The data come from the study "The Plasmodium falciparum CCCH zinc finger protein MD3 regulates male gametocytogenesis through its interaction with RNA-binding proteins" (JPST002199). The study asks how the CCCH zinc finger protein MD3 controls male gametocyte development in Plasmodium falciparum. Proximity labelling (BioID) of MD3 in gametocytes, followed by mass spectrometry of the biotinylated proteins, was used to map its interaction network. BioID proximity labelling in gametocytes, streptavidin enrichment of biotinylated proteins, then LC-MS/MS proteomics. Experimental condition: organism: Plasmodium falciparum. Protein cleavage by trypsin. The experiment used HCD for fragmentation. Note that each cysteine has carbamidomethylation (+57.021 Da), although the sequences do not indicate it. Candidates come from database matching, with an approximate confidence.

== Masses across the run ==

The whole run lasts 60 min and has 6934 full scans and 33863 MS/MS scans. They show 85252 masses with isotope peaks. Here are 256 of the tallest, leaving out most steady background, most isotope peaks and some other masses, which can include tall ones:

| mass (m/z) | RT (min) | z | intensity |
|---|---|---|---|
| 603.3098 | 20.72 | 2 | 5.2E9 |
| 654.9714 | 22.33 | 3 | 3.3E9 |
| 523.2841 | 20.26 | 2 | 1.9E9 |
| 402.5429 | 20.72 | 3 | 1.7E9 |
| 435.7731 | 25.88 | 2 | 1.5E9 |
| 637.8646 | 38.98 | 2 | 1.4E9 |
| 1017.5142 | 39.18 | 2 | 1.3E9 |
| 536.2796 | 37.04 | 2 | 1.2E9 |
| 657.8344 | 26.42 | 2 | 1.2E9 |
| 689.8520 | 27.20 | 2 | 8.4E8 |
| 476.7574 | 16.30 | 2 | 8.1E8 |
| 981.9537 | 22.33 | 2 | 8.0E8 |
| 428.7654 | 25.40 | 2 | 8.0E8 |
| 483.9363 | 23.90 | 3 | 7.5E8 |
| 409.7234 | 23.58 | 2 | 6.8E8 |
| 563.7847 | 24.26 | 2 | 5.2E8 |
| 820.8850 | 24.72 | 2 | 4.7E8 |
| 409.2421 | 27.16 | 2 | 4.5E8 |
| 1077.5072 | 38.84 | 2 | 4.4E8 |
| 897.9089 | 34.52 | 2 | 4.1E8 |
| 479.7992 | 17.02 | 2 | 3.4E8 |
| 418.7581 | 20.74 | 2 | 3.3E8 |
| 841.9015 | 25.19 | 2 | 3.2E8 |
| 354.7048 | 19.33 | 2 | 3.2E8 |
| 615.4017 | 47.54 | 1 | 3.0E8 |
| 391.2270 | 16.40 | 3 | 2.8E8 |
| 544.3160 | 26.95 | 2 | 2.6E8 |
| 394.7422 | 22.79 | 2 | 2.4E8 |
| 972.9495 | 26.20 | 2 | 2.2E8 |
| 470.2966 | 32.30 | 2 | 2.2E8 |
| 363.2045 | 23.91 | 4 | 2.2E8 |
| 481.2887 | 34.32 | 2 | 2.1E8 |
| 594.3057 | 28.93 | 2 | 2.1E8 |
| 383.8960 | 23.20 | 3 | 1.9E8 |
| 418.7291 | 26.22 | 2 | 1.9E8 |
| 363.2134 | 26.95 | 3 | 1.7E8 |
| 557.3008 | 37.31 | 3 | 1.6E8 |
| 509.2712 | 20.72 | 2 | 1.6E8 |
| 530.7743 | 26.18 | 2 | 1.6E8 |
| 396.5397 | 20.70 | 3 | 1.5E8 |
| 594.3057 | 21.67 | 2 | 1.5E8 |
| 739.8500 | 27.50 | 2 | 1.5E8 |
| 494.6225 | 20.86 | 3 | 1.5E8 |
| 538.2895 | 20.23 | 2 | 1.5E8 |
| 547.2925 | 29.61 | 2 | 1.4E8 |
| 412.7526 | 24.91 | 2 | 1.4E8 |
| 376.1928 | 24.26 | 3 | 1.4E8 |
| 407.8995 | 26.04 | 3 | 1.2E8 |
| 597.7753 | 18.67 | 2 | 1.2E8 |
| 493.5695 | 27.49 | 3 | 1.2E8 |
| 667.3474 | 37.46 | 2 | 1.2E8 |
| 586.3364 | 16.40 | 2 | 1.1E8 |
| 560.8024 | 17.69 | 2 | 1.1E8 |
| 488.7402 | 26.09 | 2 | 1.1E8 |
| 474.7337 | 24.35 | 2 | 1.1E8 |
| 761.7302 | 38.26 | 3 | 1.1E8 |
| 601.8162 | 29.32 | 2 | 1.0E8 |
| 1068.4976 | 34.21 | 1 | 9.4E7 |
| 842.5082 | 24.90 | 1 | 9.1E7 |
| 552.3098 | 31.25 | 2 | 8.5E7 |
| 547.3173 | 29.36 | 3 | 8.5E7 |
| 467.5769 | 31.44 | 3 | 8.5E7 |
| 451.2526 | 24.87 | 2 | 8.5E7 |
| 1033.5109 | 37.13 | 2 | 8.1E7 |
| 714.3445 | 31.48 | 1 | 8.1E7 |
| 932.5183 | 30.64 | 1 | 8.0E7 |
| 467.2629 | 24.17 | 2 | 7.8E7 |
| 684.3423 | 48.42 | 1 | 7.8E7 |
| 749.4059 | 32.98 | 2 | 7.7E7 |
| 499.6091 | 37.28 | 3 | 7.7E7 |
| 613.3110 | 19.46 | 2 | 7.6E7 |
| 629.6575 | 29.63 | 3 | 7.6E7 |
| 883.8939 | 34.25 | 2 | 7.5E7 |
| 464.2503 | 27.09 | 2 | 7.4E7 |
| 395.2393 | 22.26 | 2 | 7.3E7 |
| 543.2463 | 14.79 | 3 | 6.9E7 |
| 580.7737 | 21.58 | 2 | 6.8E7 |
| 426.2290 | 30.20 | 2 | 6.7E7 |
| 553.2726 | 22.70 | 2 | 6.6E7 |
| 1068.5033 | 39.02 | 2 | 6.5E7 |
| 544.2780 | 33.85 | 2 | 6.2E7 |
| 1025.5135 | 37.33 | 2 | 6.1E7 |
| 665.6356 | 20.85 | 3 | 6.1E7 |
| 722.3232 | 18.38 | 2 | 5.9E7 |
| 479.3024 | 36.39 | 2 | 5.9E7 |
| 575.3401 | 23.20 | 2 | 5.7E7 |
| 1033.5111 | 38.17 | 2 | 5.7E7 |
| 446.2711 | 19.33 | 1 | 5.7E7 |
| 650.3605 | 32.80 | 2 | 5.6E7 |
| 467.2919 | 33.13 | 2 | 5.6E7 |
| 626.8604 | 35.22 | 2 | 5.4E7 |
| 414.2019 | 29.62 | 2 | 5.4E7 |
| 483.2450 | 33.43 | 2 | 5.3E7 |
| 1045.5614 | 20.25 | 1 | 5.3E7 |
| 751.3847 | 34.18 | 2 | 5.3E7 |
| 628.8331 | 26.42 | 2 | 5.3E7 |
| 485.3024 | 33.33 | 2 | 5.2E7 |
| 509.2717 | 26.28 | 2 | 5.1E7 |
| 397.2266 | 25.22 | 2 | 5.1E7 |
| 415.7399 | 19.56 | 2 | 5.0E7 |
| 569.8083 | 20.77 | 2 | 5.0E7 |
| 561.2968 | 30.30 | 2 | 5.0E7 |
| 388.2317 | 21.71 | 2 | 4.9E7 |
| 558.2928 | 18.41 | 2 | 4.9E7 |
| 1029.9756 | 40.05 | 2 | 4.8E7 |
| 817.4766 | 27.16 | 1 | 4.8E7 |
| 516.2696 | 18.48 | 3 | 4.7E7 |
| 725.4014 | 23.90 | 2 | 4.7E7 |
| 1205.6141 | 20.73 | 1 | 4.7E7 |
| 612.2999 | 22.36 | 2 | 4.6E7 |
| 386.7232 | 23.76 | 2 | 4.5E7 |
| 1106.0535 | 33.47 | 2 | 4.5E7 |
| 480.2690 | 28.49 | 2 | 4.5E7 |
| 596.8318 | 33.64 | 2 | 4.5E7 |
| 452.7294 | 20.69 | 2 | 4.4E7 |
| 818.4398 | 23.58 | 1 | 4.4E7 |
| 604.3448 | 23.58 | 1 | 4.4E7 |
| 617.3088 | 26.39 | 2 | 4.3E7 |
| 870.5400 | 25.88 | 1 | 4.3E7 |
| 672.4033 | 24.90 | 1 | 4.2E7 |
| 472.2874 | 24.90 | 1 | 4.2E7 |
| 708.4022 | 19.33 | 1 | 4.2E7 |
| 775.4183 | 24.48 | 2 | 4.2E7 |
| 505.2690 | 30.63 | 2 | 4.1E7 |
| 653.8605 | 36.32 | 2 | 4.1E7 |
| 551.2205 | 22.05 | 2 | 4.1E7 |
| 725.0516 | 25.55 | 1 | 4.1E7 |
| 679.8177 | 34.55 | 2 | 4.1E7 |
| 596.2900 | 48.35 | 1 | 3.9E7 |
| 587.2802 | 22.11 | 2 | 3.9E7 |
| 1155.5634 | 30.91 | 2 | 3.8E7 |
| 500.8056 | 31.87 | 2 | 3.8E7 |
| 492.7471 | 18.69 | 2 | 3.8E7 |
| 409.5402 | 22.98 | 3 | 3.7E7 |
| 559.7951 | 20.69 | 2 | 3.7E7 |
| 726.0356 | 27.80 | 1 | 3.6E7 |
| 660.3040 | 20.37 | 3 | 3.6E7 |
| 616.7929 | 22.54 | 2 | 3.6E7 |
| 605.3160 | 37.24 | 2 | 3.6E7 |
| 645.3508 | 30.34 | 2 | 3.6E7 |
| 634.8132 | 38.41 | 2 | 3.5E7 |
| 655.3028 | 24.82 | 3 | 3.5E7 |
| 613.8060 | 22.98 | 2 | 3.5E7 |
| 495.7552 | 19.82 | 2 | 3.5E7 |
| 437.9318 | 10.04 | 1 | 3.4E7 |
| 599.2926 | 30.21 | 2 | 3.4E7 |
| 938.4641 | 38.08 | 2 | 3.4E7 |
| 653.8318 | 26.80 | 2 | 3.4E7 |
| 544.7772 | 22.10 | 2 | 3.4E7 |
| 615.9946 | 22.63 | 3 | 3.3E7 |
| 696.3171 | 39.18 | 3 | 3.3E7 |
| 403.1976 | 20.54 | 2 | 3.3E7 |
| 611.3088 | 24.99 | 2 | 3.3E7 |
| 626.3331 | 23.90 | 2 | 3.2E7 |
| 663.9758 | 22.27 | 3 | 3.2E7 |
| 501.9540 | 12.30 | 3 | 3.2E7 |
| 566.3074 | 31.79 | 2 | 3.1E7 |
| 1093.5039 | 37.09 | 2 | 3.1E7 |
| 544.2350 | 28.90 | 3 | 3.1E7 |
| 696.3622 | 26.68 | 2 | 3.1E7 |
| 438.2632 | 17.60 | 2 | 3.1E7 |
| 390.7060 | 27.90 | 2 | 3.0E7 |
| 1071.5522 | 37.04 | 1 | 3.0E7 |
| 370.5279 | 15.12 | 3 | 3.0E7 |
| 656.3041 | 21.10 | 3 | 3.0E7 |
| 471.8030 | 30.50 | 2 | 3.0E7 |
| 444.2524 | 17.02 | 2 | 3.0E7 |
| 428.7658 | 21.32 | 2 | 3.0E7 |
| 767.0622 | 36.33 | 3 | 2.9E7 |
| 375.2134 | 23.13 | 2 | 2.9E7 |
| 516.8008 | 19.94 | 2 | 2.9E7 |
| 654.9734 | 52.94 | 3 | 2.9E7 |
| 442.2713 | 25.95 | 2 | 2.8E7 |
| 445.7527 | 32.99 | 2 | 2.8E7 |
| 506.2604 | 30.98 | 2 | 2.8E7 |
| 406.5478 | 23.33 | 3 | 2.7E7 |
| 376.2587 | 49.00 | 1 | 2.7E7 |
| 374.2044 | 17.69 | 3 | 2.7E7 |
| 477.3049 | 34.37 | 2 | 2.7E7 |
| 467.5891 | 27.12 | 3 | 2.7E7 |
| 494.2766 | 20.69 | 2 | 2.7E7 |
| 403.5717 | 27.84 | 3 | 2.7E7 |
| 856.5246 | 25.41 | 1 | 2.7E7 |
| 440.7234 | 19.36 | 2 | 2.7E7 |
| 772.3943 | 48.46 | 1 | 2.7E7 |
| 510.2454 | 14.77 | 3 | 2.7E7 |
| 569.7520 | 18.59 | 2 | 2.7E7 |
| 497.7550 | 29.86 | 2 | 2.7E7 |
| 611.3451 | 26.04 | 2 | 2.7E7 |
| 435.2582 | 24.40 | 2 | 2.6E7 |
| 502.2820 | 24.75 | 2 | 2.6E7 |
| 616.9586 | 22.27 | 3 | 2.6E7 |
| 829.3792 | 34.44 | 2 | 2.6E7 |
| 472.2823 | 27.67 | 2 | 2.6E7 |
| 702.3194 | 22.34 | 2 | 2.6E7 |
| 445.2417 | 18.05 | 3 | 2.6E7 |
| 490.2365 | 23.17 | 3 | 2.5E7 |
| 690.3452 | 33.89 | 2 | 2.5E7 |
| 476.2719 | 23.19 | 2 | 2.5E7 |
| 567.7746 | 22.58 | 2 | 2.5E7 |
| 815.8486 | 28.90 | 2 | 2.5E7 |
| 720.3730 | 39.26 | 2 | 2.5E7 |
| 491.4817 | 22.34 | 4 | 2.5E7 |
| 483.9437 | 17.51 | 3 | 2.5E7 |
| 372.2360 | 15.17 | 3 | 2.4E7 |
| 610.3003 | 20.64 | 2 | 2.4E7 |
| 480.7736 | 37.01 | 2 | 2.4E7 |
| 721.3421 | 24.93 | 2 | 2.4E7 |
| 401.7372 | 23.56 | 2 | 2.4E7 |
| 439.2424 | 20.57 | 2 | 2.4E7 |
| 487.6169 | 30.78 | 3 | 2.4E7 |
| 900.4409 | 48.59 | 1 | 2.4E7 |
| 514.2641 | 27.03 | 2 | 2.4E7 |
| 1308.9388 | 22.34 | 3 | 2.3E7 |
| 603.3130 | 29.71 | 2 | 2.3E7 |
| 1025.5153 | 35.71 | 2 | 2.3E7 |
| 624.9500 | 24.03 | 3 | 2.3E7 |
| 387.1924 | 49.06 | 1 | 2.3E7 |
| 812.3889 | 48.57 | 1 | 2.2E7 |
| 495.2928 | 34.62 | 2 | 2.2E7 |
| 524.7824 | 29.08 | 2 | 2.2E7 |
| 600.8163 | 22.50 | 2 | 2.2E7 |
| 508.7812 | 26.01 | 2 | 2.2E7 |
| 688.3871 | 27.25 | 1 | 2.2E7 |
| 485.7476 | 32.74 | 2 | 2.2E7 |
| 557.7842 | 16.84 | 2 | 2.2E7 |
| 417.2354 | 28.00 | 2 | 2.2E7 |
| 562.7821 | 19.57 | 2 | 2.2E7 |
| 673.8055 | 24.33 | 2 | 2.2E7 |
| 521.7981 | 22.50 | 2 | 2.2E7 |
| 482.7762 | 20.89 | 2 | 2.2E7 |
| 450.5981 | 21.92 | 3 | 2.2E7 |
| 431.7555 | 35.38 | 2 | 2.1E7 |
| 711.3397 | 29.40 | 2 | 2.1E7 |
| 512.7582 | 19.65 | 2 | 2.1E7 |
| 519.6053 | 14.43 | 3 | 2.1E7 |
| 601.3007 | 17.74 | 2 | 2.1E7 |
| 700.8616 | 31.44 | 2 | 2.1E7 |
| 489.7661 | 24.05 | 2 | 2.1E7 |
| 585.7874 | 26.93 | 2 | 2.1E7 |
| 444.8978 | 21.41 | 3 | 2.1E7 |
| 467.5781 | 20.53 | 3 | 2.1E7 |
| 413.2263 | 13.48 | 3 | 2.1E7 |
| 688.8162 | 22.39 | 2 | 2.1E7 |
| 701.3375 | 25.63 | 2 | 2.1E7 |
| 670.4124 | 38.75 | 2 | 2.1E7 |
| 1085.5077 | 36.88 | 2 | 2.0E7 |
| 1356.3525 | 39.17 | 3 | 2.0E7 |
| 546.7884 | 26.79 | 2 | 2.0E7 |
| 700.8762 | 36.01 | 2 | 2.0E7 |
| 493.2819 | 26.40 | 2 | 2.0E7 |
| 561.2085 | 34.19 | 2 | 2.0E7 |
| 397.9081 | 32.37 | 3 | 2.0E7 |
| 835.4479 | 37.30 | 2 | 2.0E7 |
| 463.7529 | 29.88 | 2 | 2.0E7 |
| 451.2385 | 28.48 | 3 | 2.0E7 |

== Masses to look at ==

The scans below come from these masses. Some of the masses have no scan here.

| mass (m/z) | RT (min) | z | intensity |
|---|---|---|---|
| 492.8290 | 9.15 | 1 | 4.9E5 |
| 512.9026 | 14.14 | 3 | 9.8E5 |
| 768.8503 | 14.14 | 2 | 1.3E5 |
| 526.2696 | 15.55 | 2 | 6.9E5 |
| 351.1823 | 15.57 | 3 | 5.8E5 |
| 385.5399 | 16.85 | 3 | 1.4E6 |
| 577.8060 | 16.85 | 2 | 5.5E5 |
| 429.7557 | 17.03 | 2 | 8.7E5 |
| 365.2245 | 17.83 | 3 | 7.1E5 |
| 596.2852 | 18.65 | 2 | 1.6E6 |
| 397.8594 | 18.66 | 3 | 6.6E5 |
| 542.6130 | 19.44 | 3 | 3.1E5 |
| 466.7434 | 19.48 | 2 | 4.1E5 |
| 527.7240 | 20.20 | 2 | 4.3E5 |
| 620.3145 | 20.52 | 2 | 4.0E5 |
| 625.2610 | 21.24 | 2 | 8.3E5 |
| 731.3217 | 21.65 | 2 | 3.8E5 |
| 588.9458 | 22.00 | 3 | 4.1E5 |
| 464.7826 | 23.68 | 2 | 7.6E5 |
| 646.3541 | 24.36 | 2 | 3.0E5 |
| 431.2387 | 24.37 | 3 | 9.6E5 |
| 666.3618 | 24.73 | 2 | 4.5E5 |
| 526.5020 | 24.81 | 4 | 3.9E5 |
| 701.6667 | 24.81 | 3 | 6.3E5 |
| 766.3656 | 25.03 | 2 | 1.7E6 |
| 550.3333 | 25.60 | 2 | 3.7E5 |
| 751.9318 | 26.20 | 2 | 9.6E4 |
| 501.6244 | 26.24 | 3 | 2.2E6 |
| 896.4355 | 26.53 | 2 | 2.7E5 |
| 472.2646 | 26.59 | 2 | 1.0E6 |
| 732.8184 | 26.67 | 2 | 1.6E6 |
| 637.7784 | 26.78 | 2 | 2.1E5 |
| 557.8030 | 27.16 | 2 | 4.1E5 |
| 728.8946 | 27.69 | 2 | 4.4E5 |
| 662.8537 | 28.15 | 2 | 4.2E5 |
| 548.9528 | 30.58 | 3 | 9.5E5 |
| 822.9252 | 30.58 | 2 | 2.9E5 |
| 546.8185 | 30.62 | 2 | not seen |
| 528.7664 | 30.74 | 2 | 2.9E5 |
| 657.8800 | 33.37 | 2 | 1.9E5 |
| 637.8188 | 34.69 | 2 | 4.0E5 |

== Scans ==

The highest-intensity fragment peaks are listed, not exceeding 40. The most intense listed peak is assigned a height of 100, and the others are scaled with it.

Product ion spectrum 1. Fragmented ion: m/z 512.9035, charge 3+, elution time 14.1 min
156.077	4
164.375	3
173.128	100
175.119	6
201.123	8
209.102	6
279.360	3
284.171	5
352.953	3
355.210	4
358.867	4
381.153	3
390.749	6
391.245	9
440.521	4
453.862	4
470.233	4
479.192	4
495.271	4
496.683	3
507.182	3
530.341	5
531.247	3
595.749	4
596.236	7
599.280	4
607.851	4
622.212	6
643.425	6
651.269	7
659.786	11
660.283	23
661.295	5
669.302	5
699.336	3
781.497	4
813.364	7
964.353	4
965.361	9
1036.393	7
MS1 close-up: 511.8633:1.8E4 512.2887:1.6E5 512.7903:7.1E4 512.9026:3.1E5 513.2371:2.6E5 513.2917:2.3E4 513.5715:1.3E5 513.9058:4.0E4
Peak annotations: {"284.171": "y2", "355.210": "y3", "470.233": "y4", "599.280": "y5", "813.364": "y7", "201.123": "b2", "595.749": "y10-H2O^2", "659.786": "y11-H2O^2", "660.283": "y11-NH3^2", "173.128": "a2", "209.102": "AH internal"}
Putative peptide: SIQEEHDVEDAHK [confident, 99%]

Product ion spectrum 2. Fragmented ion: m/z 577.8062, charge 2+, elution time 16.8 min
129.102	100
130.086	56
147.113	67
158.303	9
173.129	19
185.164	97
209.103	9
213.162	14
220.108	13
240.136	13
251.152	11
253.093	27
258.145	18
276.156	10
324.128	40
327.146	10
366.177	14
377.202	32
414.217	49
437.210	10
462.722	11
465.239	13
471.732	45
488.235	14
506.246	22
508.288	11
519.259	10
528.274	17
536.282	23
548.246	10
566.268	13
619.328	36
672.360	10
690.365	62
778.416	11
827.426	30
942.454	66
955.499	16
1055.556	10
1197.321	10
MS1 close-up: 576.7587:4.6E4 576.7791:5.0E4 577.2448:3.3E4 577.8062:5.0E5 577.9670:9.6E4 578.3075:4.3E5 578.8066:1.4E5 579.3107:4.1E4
Peak annotations: {"147.113": "y1", "276.156": "y2", "377.202": "y3", "506.246": "y4", "619.328": "y5", "690.365": "y6", "827.426": "y7", "414.217": "y7^2", "942.454": "y8", "471.732": "y8^2", "1055.556": "y9", "528.274": "y9^2", "213.162": "b2", "465.239": "b4", "536.282": "b5", "778.416": "b7", "129.102": "y1-H2O", "130.086": "y1-NH3", "258.145": "y2-H2O", "488.235": "y4-H2O", "672.360": "y6-H2O", "462.722": "y8-H2O^2", "519.259": "y9-H2O^2", "185.164": "a2", "508.288": "a5", "209.103": "HA internal", "253.093": "DH internal", "324.128": "DHA internal", "366.177": "IDH internal"}
Putative peptide: VIDHAIETEK [confident, 99%]

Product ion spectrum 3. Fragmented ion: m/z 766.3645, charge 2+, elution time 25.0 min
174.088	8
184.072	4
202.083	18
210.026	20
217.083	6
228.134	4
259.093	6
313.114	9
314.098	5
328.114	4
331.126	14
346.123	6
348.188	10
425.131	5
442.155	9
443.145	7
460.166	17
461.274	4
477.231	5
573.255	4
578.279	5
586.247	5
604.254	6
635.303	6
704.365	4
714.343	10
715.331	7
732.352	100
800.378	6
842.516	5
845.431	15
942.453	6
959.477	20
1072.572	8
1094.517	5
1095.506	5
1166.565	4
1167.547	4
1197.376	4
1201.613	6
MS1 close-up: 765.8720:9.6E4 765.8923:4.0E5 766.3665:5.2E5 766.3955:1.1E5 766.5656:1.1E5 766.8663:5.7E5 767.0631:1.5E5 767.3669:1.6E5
Peak annotations: {"348.188": "y3", "477.231": "y4", "578.279": "y5", "635.303": "y6", "732.352": "y7", "845.431": "y8", "959.477": "y9", "1072.572": "y10", "1201.613": "y11", "202.083": "b2", "331.126": "b3", "460.166": "b4", "573.255": "b5", "800.378": "b7", "714.343": "y7-H2O", "715.331": "y7-NH3", "942.453": "y9-NH3", "184.072": "b2-H2O", "313.114": "b3-H2O", "314.098": "b3-NH3", "442.155": "b4-H2O", "443.145": "b4-NH3", "174.088": "a2", "217.083": "SE internal", "228.134": "IN internal", "259.093": "EE internal", "328.114": "SEE-H2O internal", "346.123": "SEE internal", "586.247": "PGTENS internal"}
Putative peptide: NSEEINLPGTENSK [confident, 99%]

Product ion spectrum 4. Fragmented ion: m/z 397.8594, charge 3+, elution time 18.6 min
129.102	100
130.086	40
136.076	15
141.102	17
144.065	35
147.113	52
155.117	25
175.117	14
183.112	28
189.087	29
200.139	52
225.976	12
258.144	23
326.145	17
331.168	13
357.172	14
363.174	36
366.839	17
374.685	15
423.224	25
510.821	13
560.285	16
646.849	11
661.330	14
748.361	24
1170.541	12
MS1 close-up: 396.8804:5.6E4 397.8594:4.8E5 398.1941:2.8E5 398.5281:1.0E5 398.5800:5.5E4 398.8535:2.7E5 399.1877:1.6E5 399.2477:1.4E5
Peak annotations: {"147.113": "y1", "423.224": "y3", "560.285": "y4", "661.330": "y5", "331.168": "y5^2", "748.361": "y6", "374.685": "y6^2", "129.102": "y1-H2O", "130.086": "y1-NH3", "258.144": "y2-H2O", "200.139": "a2", "189.087": "TS internal", "326.145": "STH internal"}
Putative peptide: NLDTSTHFEK [confident, 99%]

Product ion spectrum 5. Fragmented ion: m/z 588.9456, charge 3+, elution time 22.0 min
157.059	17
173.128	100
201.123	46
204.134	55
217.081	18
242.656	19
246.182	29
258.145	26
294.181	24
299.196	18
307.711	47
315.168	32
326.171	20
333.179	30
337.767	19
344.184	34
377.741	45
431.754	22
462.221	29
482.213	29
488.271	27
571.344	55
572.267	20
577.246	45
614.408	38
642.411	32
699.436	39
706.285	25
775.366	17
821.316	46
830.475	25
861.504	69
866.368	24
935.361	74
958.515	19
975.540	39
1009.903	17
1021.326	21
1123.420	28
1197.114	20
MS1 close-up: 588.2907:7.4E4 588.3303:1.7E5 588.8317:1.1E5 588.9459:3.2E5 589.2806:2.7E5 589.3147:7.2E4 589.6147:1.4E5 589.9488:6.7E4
Peak annotations: {"204.134": "y2", "333.179": "y3", "462.221": "y4", "577.246": "y5", "706.285": "y6", "821.316": "y7", "935.361": "y8", "1123.420": "y10", "642.411": "b5", "699.436": "b6", "830.475": "b7", "315.168": "y3-H2O"}
Putative peptide: KRFPLGMNDEDEEGK [confident, 99%]

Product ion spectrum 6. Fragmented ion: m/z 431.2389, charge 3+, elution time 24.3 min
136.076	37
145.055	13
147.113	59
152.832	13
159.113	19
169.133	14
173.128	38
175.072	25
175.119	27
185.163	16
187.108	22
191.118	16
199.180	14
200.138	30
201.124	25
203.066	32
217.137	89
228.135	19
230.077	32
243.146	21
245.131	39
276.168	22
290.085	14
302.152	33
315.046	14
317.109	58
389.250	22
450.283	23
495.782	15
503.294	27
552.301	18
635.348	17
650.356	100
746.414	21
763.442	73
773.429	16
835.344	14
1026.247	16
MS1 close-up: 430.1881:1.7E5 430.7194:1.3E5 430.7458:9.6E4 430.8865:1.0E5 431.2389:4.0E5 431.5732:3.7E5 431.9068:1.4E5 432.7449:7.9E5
Peak annotations: {"147.113": "y1", "389.250": "y3", "503.294": "y4", "650.356": "y5", "763.442": "y6", "495.782": "y8^2", "187.108": "b2", "746.414": "y6-NH3", "159.113": "a2", "317.109": "SDN internal"}
Putative peptide: VSDNLIFNNKK [confident, 99%]

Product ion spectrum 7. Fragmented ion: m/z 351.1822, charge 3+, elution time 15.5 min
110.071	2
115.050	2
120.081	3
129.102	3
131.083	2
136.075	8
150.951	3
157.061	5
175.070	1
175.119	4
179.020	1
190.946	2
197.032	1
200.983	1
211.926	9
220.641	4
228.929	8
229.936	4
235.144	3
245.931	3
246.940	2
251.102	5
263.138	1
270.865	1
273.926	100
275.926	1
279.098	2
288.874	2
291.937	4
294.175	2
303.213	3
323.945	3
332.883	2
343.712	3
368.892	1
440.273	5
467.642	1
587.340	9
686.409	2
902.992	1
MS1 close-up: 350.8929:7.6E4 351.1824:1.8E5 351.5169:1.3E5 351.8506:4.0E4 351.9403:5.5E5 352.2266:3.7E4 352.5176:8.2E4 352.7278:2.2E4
Peak annotations: {"175.119": "y1", "303.213": "y2", "440.273": "y3", "220.641": "y3^2", "587.340": "y4", "294.175": "y4^2", "686.409": "y5", "343.712": "y5^2", "175.070": "a2", "110.071": "imm H", "120.081": "imm F", "136.075": "imm Y"}
Putative peptide: SDYVFHKR [confident, 98%]

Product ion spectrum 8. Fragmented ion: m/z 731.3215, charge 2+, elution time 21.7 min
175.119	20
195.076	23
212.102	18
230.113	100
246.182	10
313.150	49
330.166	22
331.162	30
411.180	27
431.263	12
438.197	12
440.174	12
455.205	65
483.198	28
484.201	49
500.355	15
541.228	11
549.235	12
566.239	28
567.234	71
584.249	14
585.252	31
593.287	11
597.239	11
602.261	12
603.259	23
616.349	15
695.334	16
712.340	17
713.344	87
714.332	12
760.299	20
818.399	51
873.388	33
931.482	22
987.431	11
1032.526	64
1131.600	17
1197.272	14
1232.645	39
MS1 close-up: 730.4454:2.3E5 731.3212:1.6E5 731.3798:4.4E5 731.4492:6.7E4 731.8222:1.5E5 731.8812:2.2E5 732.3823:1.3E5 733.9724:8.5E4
Peak annotations: none
Putative peptide: unassigned
Several fragments fit a peptide of similar m/z: TQTVTISDNANAVK [z=2] - b2 230.113, y2 246.182, b3 331.162, y4 431.263, y8 818.399, y9 931.482, y10 1032.526, y11 1131.600, y12 1232.645

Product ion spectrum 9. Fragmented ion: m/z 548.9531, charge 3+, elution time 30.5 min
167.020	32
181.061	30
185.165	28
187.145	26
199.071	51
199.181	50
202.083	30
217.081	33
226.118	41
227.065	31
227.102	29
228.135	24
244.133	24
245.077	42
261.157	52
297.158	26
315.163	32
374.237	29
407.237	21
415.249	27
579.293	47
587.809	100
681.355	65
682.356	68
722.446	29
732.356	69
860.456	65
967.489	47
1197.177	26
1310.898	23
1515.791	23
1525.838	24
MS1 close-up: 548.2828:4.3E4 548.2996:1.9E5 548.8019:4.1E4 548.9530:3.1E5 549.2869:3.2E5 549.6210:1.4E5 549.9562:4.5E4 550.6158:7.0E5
Peak annotations: {"261.157": "y2", "374.237": "y3", "732.356": "y6", "860.456": "y7", "587.809": "y10^2", "1515.791": "y13", "245.077": "b2", "244.133": "y2-NH3", "579.293": "y10-NH3^2", "227.065": "b2-H2O", "217.081": "a2", "202.083": "NS internal", "228.135": "IN internal"}
Putative peptide: EDLINSLKNDELNK [confident, 99%]

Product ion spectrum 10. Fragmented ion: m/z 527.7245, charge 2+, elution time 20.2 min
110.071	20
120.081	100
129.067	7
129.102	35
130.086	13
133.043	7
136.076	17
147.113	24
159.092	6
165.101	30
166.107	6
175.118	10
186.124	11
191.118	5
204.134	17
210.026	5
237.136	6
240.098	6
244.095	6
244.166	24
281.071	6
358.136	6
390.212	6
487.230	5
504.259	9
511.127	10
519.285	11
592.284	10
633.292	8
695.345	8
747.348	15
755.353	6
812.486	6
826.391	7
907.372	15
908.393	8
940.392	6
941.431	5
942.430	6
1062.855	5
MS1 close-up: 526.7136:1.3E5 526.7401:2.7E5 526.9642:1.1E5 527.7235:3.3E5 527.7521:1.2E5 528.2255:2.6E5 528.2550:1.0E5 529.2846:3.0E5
Peak annotations: {"147.113": "y1", "204.134": "y2", "390.212": "y3", "504.259": "y4", "633.292": "y5", "747.348": "y6", "907.372": "y7", "129.102": "y1-H2O", "130.086": "y1-NH3", "186.124": "y2-H2O", "487.230": "y4-NH3", "244.095": "NE internal", "358.136": "NEN internal", "120.081": "imm F", "133.043": "imm C(cam)", "159.092": "imm W"}
Putative peptide: FCNENWGK [confident, 99%]

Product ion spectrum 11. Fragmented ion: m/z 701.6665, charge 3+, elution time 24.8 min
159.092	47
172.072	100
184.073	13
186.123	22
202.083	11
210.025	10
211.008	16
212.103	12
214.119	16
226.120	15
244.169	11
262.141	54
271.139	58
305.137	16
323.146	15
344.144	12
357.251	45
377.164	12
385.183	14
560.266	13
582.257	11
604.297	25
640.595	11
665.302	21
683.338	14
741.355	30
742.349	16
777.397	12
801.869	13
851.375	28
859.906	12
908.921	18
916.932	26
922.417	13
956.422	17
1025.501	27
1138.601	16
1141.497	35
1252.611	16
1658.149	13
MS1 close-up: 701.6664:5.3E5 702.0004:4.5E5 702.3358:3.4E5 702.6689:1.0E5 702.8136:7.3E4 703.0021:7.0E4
Peak annotations: {"262.141": "y2", "377.164": "y3", "604.297": "y5", "741.355": "y6", "1025.501": "y9", "1138.601": "y10", "1252.611": "y11", "859.906": "y15^2", "916.932": "y16^2", "172.072": "b2", "271.139": "b3", "385.183": "b4", "851.375": "b8", "801.869": "y14-NH3^2", "582.257": "b6-NH3", "186.123": "VN-CO internal", "214.119": "VN internal", "344.144": "LDD internal"}
Putative peptide: NGVNVDDHNLNGLHNLDDK [confident, 99%]

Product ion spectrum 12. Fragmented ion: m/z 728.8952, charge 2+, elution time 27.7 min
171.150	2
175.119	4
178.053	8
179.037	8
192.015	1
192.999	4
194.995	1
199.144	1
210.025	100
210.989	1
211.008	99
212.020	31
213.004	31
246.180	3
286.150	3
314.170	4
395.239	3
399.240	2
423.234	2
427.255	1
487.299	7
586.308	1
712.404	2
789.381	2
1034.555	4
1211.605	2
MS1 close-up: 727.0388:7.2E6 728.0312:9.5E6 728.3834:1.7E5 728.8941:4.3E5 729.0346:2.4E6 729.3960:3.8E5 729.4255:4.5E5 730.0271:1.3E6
Peak annotations: {"246.180": "y2", "1034.555": "y9", "586.308": "y10^2", "423.234": "b4", "1211.605": "b11", "395.239": "a4"}
Putative peptide: ATLHPTQTVFDVK [possible, 50%]

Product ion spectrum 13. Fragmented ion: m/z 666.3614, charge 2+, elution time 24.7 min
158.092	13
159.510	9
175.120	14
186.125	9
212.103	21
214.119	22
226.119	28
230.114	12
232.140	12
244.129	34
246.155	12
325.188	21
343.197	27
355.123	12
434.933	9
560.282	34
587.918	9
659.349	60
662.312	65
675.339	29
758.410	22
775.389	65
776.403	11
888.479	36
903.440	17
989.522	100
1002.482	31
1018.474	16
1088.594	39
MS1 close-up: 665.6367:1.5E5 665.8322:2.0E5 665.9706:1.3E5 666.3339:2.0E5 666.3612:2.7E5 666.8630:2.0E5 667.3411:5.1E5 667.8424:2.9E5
Peak annotations: none
Putative peptide: no peptide assigned

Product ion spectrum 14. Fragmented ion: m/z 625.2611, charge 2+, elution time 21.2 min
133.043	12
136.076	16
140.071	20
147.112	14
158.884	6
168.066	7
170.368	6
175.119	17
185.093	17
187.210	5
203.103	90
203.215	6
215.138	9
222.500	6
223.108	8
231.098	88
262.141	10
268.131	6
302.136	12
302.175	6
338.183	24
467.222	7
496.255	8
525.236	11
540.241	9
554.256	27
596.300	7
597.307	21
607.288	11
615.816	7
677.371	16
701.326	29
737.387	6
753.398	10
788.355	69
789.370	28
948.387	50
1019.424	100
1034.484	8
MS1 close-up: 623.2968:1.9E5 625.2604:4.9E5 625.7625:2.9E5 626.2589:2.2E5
Peak annotations: {"175.119": "y1", "338.183": "y2", "467.222": "y3", "554.256": "y4", "701.326": "y5", "788.355": "y6", "948.387": "y7", "1019.424": "y8", "231.098": "b2", "302.136": "b3", "203.103": "a2", "133.043": "imm C(cam)", "136.076": "imm Y"}
Putative peptide: TEACSFSEYR [confident, 99%]

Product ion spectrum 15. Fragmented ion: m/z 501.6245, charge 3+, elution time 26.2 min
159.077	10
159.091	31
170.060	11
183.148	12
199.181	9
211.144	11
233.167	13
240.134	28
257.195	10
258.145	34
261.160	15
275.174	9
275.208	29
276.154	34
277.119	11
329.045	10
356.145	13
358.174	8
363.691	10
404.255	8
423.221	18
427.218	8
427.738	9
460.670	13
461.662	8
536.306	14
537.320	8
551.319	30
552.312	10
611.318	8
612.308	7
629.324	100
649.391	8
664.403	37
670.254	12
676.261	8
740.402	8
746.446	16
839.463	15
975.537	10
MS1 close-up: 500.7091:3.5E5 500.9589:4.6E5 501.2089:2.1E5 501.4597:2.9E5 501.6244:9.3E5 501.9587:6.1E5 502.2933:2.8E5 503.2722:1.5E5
Peak annotations: {"275.208": "y2", "404.255": "y3", "551.319": "y4", "664.403": "y5", "552.312": "y9^2", "159.077": "b2", "258.145": "b5^2", "629.324": "b6", "363.691": "b7^2", "839.463": "b8", "257.195": "y2-H2O", "611.318": "b6-H2O", "183.148": "PL-CO internal", "211.144": "PL internal", "233.167": "IF-CO internal", "261.160": "IF internal", "277.119": "FE internal", "358.174": "KDN internal"}
Putative peptide: TGIKDNPLIFEKK [confident, 99%]

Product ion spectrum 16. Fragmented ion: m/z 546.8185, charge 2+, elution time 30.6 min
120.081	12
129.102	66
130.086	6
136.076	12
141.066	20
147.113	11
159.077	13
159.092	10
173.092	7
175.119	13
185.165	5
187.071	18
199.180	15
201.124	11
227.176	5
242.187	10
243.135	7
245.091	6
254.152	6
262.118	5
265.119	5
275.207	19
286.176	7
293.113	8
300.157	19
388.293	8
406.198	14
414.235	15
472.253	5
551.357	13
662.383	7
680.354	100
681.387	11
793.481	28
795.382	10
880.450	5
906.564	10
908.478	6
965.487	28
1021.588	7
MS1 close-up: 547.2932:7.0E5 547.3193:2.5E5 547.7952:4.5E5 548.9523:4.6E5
Peak annotations: {"147.113": "y1", "275.207": "y2", "388.293": "y3", "551.357": "y4", "793.481": "y6", "906.564": "y7", "1021.588": "y8", "187.071": "b2", "300.157": "b3", "129.102": "y1-H2O", "130.086": "y1-NH3", "662.383": "y5-H2O", "159.077": "a2", "406.198": "IEY internal", "136.076": "imm Y"}
Putative peptide: ADLIEYLKK [confident, 99%]
Likely also present: KGLDPNFFR [z=2] - y1 175.119, b4 414.235, y5 680.354, y6 795.382, y8 965.487

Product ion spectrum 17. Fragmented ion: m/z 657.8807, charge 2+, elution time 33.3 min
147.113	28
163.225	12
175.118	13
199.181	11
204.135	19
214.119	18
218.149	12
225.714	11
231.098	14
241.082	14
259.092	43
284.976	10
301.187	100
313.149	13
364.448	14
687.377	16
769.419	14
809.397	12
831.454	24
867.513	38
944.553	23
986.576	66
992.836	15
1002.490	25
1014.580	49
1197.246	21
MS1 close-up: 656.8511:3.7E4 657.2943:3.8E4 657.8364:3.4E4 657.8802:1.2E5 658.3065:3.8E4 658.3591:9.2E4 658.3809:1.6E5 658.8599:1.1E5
Peak annotations: {"147.113": "y1", "204.135": "y2", "301.187": "y3", "867.513": "b9", "1014.580": "b10"}
Putative peptide: RGDIVGIVGFPGK [likely, 80%]

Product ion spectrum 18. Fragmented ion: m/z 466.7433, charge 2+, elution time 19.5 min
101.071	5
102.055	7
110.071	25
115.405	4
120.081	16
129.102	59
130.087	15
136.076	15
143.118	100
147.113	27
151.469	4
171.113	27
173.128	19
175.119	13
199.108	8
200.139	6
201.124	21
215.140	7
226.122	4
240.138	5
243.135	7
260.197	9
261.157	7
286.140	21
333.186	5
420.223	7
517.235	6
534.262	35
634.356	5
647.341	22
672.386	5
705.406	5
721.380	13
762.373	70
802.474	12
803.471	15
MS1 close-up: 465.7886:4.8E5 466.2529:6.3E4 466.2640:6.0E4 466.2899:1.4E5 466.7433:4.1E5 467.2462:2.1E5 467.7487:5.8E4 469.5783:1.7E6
Peak annotations: {"175.119": "y1", "333.186": "y3", "420.223": "y4", "534.262": "y5", "647.341": "y6", "762.373": "y7", "171.113": "b2", "286.140": "b3", "517.235": "y5-NH3", "143.118": "a2"}
Putative peptide: GIDINSGTR [confident, 99%]

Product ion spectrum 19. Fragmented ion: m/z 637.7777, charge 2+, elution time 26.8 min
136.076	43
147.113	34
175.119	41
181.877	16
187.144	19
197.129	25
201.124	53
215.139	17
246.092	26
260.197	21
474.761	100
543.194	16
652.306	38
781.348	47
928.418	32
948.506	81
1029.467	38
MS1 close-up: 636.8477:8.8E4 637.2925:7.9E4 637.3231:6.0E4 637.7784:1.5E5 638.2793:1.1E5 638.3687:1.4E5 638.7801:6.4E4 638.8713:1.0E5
Peak annotations: {"175.119": "y1", "652.306": "y5", "781.348": "y6", "928.418": "y7", "1029.467": "y8", "246.092": "b2"}
Putative peptide: MNTFENSFER [confident, 99%]

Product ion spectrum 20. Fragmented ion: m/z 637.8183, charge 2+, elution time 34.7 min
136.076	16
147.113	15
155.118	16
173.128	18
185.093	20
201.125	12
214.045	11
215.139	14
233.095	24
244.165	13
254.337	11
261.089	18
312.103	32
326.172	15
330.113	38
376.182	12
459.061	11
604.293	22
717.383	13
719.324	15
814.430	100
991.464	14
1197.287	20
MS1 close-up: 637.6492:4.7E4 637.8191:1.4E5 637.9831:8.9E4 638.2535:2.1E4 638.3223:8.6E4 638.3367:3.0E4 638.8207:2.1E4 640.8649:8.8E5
Peak annotations: {"147.113": "y1", "376.182": "y3", "604.293": "y5", "717.383": "y6", "814.430": "y7", "261.089": "b2", "330.113": "b3-H2O", "233.095": "a2", "173.128": "SI-CO internal", "201.125": "SI internal", "326.172": "PID internal"}
Putative peptide: EMSIPIDLNDK [confident, 99%]

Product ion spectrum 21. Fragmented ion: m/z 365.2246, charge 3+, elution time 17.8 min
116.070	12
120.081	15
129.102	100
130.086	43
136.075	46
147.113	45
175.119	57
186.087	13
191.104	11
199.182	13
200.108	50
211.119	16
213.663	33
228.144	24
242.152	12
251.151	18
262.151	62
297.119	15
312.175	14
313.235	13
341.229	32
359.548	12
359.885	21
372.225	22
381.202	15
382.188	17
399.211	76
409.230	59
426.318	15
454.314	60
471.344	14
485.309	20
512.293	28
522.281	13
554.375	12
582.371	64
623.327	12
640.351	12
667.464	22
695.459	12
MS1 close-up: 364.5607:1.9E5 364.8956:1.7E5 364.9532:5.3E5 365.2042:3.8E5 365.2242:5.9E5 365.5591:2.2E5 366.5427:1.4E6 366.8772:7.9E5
Peak annotations: {"175.119": "y1", "262.151": "y2", "399.211": "y3", "200.108": "y3^2", "512.293": "y4", "640.351": "y5", "228.144": "b2", "341.229": "b3", "454.314": "b4", "582.371": "b5", "695.459": "b6", "381.202": "y3-H2O", "382.188": "y3-NH3", "191.104": "y3-H2O^2", "623.327": "y5-NH3", "211.119": "b2-NH3", "313.235": "a3", "426.318": "a4", "554.375": "a5", "667.464": "a6", "359.548": "p-NH3^3", "251.151": "IH internal"}
Putative peptide: ARILQIHSR [confident, 99%]

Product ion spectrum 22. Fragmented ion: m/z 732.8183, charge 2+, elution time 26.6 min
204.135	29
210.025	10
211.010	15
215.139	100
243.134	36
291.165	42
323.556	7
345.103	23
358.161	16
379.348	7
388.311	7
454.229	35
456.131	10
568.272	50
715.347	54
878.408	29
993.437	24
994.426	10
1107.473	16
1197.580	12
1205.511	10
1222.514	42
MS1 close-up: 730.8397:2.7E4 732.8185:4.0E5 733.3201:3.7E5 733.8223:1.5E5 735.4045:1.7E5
Peak annotations: {"204.135": "y2", "291.165": "y3", "454.229": "y4", "568.272": "y5", "715.347": "y6", "878.408": "y7", "993.437": "y8", "1107.473": "y9", "1222.514": "y10", "243.134": "b2", "358.161": "b3", "215.139": "a2", "345.103": "DND internal"}
Putative peptide: LEDNDYFNYSGK [confident, 99%]

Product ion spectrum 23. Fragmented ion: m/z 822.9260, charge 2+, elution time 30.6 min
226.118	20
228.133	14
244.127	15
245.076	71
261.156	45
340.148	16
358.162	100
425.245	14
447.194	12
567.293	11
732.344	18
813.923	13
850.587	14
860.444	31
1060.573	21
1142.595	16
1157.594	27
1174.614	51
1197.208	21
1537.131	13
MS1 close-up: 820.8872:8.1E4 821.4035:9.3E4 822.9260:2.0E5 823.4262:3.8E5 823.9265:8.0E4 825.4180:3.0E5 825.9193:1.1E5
The same neutral mass as scan 9, in a different charge state and at about the same time. Recurring here: scan 9's b2, y2, y6 and y7.
Peak annotations: {"261.156": "y2", "732.344": "y6", "860.444": "y7", "1060.573": "y9", "1174.614": "y10", "245.076": "b2", "358.162": "b3", "244.127": "y2-NH3", "1157.594": "y10-NH3", "340.148": "b3-H2O", "813.923": "p-H2O^2", "228.133": "IN internal"}
Putative peptide: EDLINSLKNDELNK [confident, 99%]

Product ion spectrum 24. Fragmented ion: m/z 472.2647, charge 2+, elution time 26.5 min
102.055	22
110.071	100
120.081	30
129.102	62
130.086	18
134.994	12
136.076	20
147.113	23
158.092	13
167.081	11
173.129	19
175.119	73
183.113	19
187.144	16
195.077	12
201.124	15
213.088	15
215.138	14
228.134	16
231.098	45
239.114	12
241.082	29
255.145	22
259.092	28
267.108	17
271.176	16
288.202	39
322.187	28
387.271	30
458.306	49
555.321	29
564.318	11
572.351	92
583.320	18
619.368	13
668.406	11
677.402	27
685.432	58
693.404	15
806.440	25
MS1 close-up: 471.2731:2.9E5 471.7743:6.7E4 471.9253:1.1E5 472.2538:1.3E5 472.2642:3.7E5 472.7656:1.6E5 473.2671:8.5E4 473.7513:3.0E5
Peak annotations: {"175.119": "y1", "288.202": "y2", "387.271": "y3", "458.306": "y4", "572.351": "y5", "685.432": "y6", "259.092": "b2", "158.092": "y1-NH3", "271.176": "y2-NH3", "555.321": "y5-NH3", "668.406": "y6-NH3", "241.082": "b2-H2O", "102.055": "a1", "231.098": "a2", "228.134": "LN internal"}
Putative peptide: EELNAVLR [confident, 99%]

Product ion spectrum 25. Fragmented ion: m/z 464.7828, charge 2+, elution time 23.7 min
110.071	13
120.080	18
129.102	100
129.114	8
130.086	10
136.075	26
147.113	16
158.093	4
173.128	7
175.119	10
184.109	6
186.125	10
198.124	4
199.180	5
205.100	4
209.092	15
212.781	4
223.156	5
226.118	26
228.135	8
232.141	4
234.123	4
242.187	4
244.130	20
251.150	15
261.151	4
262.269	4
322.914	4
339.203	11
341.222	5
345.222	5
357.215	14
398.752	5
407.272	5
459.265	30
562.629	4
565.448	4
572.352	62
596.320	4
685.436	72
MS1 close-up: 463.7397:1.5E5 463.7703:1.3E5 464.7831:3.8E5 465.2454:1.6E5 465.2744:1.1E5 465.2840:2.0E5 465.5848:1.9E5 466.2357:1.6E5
Peak annotations: {"175.119": "y1", "232.141": "y2", "345.222": "y3", "459.265": "y4", "572.352": "y5", "685.436": "y6", "407.272": "y7^2", "244.130": "b2", "357.215": "b3", "158.093": "y1-NH3", "398.752": "y7-NH3^2", "226.118": "b2-H2O", "339.203": "b3-H2O", "228.135": "IN internal", "242.187": "KL internal", "341.222": "LIN internal", "129.114": "imm R"}
Putative peptide: DKLINIGR [confident, 99%]

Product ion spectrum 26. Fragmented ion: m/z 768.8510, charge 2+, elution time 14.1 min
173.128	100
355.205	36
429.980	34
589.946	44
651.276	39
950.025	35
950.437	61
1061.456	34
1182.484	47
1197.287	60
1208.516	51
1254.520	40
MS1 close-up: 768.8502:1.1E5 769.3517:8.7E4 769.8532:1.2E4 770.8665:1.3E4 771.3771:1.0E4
Peak annotations: {"355.205": "y3", "950.437": "y8", "1208.516": "y10", "1182.484": "b10", "1061.456": "y9-H2O", "173.128": "a2"}
Putative peptide: SIQEEHDVEDAHK [likely, 75%]

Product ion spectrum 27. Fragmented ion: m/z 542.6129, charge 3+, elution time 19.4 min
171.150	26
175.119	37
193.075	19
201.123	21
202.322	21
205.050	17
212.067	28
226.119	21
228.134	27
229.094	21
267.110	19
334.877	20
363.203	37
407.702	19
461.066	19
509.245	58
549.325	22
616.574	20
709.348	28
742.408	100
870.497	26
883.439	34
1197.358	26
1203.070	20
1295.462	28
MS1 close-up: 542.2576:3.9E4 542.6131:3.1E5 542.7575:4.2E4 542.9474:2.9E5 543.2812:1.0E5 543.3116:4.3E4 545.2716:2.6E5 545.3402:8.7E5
Peak annotations: {"175.119": "y1", "742.408": "y6", "870.497": "y7", "549.325": "y9^2", "229.094": "b2", "212.067": "b2-NH3"}
Putative peptide: NNGQDINKPEVIER [probable, 90%]

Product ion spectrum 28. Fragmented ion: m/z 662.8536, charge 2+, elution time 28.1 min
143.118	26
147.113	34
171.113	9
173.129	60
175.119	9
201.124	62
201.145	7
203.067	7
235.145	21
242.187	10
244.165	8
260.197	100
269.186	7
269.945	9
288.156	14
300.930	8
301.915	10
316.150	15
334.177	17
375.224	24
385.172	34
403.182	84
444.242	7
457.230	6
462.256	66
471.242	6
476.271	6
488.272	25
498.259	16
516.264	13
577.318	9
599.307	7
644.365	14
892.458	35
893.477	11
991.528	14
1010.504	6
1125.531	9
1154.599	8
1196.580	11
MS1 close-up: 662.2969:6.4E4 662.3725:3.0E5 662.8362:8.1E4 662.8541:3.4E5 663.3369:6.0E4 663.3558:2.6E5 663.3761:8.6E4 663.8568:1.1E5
Peak annotations: {"147.113": "y1", "375.224": "y3", "476.271": "y4", "577.318": "y5", "892.458": "y8", "991.528": "y9", "1154.599": "y10", "171.113": "b2", "334.177": "b3", "143.118": "a2", "316.150": "VSE internal"}
Putative peptide: GIYVSEVTTVEK [confident, 99%]

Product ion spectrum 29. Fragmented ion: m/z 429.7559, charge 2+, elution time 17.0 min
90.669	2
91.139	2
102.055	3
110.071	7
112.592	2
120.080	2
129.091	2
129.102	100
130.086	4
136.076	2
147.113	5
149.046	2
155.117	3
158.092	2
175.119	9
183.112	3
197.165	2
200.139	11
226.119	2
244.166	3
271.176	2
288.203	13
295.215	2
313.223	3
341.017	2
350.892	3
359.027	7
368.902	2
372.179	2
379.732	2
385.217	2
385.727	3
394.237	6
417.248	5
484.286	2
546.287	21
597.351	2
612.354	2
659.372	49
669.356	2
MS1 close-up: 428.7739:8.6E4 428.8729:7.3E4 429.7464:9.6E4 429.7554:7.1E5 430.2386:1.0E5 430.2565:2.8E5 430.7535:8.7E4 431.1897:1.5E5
Peak annotations: {"175.119": "y1", "288.203": "y2", "417.248": "y3", "546.287": "y4", "659.372": "y5", "394.237": "y6^2", "200.139": "b2", "313.223": "b3", "158.092": "y1-NH3", "271.176": "y2-NH3", "385.727": "y6-NH3^2", "183.112": "b2-NH3", "295.215": "b3-H2O", "372.179": "IEE internal", "102.055": "imm E"}
Putative peptide: AKIEELR [probable, 90%]

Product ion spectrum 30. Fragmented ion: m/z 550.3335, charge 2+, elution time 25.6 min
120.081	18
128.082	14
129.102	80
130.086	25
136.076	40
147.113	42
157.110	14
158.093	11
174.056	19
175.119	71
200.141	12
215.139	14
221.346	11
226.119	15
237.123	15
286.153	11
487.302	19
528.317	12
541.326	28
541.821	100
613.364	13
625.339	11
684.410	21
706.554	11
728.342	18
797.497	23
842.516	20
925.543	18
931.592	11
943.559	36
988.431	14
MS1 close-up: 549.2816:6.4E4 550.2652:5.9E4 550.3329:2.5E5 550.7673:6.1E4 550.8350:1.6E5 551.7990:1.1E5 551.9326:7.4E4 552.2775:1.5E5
Peak annotations: {"175.119": "y1", "487.302": "y4", "842.516": "y7", "943.559": "y8", "613.364": "b5", "684.410": "b6", "797.497": "b7", "925.543": "b8", "157.110": "y1-H2O", "158.093": "y1-NH3", "286.153": "y2-NH3", "541.326": "p-H2O^2", "541.821": "p-NH3^2", "215.139": "TL internal"}
Putative peptide: RTLIEAIQR [confident, 99%]

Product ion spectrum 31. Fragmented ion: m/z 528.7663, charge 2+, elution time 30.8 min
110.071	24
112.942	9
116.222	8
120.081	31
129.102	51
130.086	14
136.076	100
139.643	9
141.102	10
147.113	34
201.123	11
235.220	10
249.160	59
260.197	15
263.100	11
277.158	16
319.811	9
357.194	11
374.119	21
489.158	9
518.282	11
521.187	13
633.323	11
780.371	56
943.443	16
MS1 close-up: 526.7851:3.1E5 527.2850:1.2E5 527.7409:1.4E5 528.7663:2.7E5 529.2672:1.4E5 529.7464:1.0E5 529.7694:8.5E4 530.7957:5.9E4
Peak annotations: {"147.113": "y1", "260.197": "y2", "518.282": "y4", "780.371": "y6", "943.443": "y7", "277.158": "b2", "129.102": "y1-H2O", "130.086": "y1-NH3", "249.160": "a2", "374.119": "DEE internal", "521.187": "FDEE internal", "120.081": "imm F", "136.076": "imm Y"}
Putative peptide: LYFDEEIK [possible, 50%] / LYFDEELK [possible, 50%]
Leucine and isoleucine cannot be told apart here.

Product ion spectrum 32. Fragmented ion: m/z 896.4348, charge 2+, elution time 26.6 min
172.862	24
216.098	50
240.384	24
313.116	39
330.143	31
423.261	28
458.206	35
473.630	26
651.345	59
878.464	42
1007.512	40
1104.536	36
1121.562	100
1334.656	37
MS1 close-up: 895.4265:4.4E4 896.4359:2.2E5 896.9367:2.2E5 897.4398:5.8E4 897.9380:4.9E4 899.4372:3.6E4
Peak annotations: {"423.261": "y3", "651.345": "y5", "878.464": "y7", "1007.512": "y8", "1121.562": "y9", "1334.656": "y11", "216.098": "b2", "330.143": "b3", "458.206": "b4", "1104.536": "y9-NH3", "313.116": "b3-NH3"}
Putative peptide: TNNQNVNENINNYIK [confident, 99%]

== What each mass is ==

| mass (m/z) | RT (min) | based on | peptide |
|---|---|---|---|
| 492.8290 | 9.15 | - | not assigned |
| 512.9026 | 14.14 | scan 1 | SIQEEHDVEDAHK |
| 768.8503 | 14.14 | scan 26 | SIQEEHDVEDAHK (uncertain) |
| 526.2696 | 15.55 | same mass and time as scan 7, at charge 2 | SDYVFHKR |
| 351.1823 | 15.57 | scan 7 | SDYVFHKR |
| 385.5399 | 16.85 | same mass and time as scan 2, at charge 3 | VIDHAIETEK |
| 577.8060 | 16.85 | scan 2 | VIDHAIETEK |
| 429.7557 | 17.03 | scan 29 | AKIEELR |
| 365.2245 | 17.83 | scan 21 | ARILQIHSR |
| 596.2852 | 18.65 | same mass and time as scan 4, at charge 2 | NLDTSTHFEK |
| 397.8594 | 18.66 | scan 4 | NLDTSTHFEK |
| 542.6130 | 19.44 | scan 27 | NNGQDINKPEVIER |
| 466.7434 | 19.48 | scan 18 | GIDINSGTR |
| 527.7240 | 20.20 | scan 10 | FCNENWGK |
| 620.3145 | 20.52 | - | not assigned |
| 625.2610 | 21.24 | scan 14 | TEACSFSEYR |
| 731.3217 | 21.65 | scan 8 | not assigned |
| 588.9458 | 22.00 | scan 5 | KRFPLGMNDEDEEGK |
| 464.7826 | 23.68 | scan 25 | DKLINIGR |
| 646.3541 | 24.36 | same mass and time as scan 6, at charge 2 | VSDNLIFNNKK |
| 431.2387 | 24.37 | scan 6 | VSDNLIFNNKK |
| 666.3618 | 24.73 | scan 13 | not assigned |
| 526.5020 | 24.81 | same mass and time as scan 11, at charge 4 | NGVNVDDHNLNGLHNLDDK |
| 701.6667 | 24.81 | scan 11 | NGVNVDDHNLNGLHNLDDK |
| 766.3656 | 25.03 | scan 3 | NSEEINLPGTENSK |
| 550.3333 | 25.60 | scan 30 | RTLIEAIQR |
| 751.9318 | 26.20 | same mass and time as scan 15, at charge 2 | TGIKDNPLIFEKK |
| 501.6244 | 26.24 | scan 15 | TGIKDNPLIFEKK |
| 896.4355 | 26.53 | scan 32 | TNNQNVNENINNYIK |
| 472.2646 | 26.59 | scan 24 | EELNAVLR |
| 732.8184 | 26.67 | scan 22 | LEDNDYFNYSGK |
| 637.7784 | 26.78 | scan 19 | MNTFENSFER |
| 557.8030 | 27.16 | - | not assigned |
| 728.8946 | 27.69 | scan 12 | ATLHPTQTVFDVK (uncertain) |
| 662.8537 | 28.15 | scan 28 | GIYVSEVTTVEK |
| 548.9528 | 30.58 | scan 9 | EDLINSLKNDELNK |
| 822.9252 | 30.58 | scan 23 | EDLINSLKNDELNK |
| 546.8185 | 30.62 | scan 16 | ADLIEYLKK |
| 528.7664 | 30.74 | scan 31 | LYFDEEIK (I or L uncertain) |
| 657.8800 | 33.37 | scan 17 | RGDIVGIVGFPGK (uncertain) |
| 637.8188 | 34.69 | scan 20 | EMSIPIDLNDK |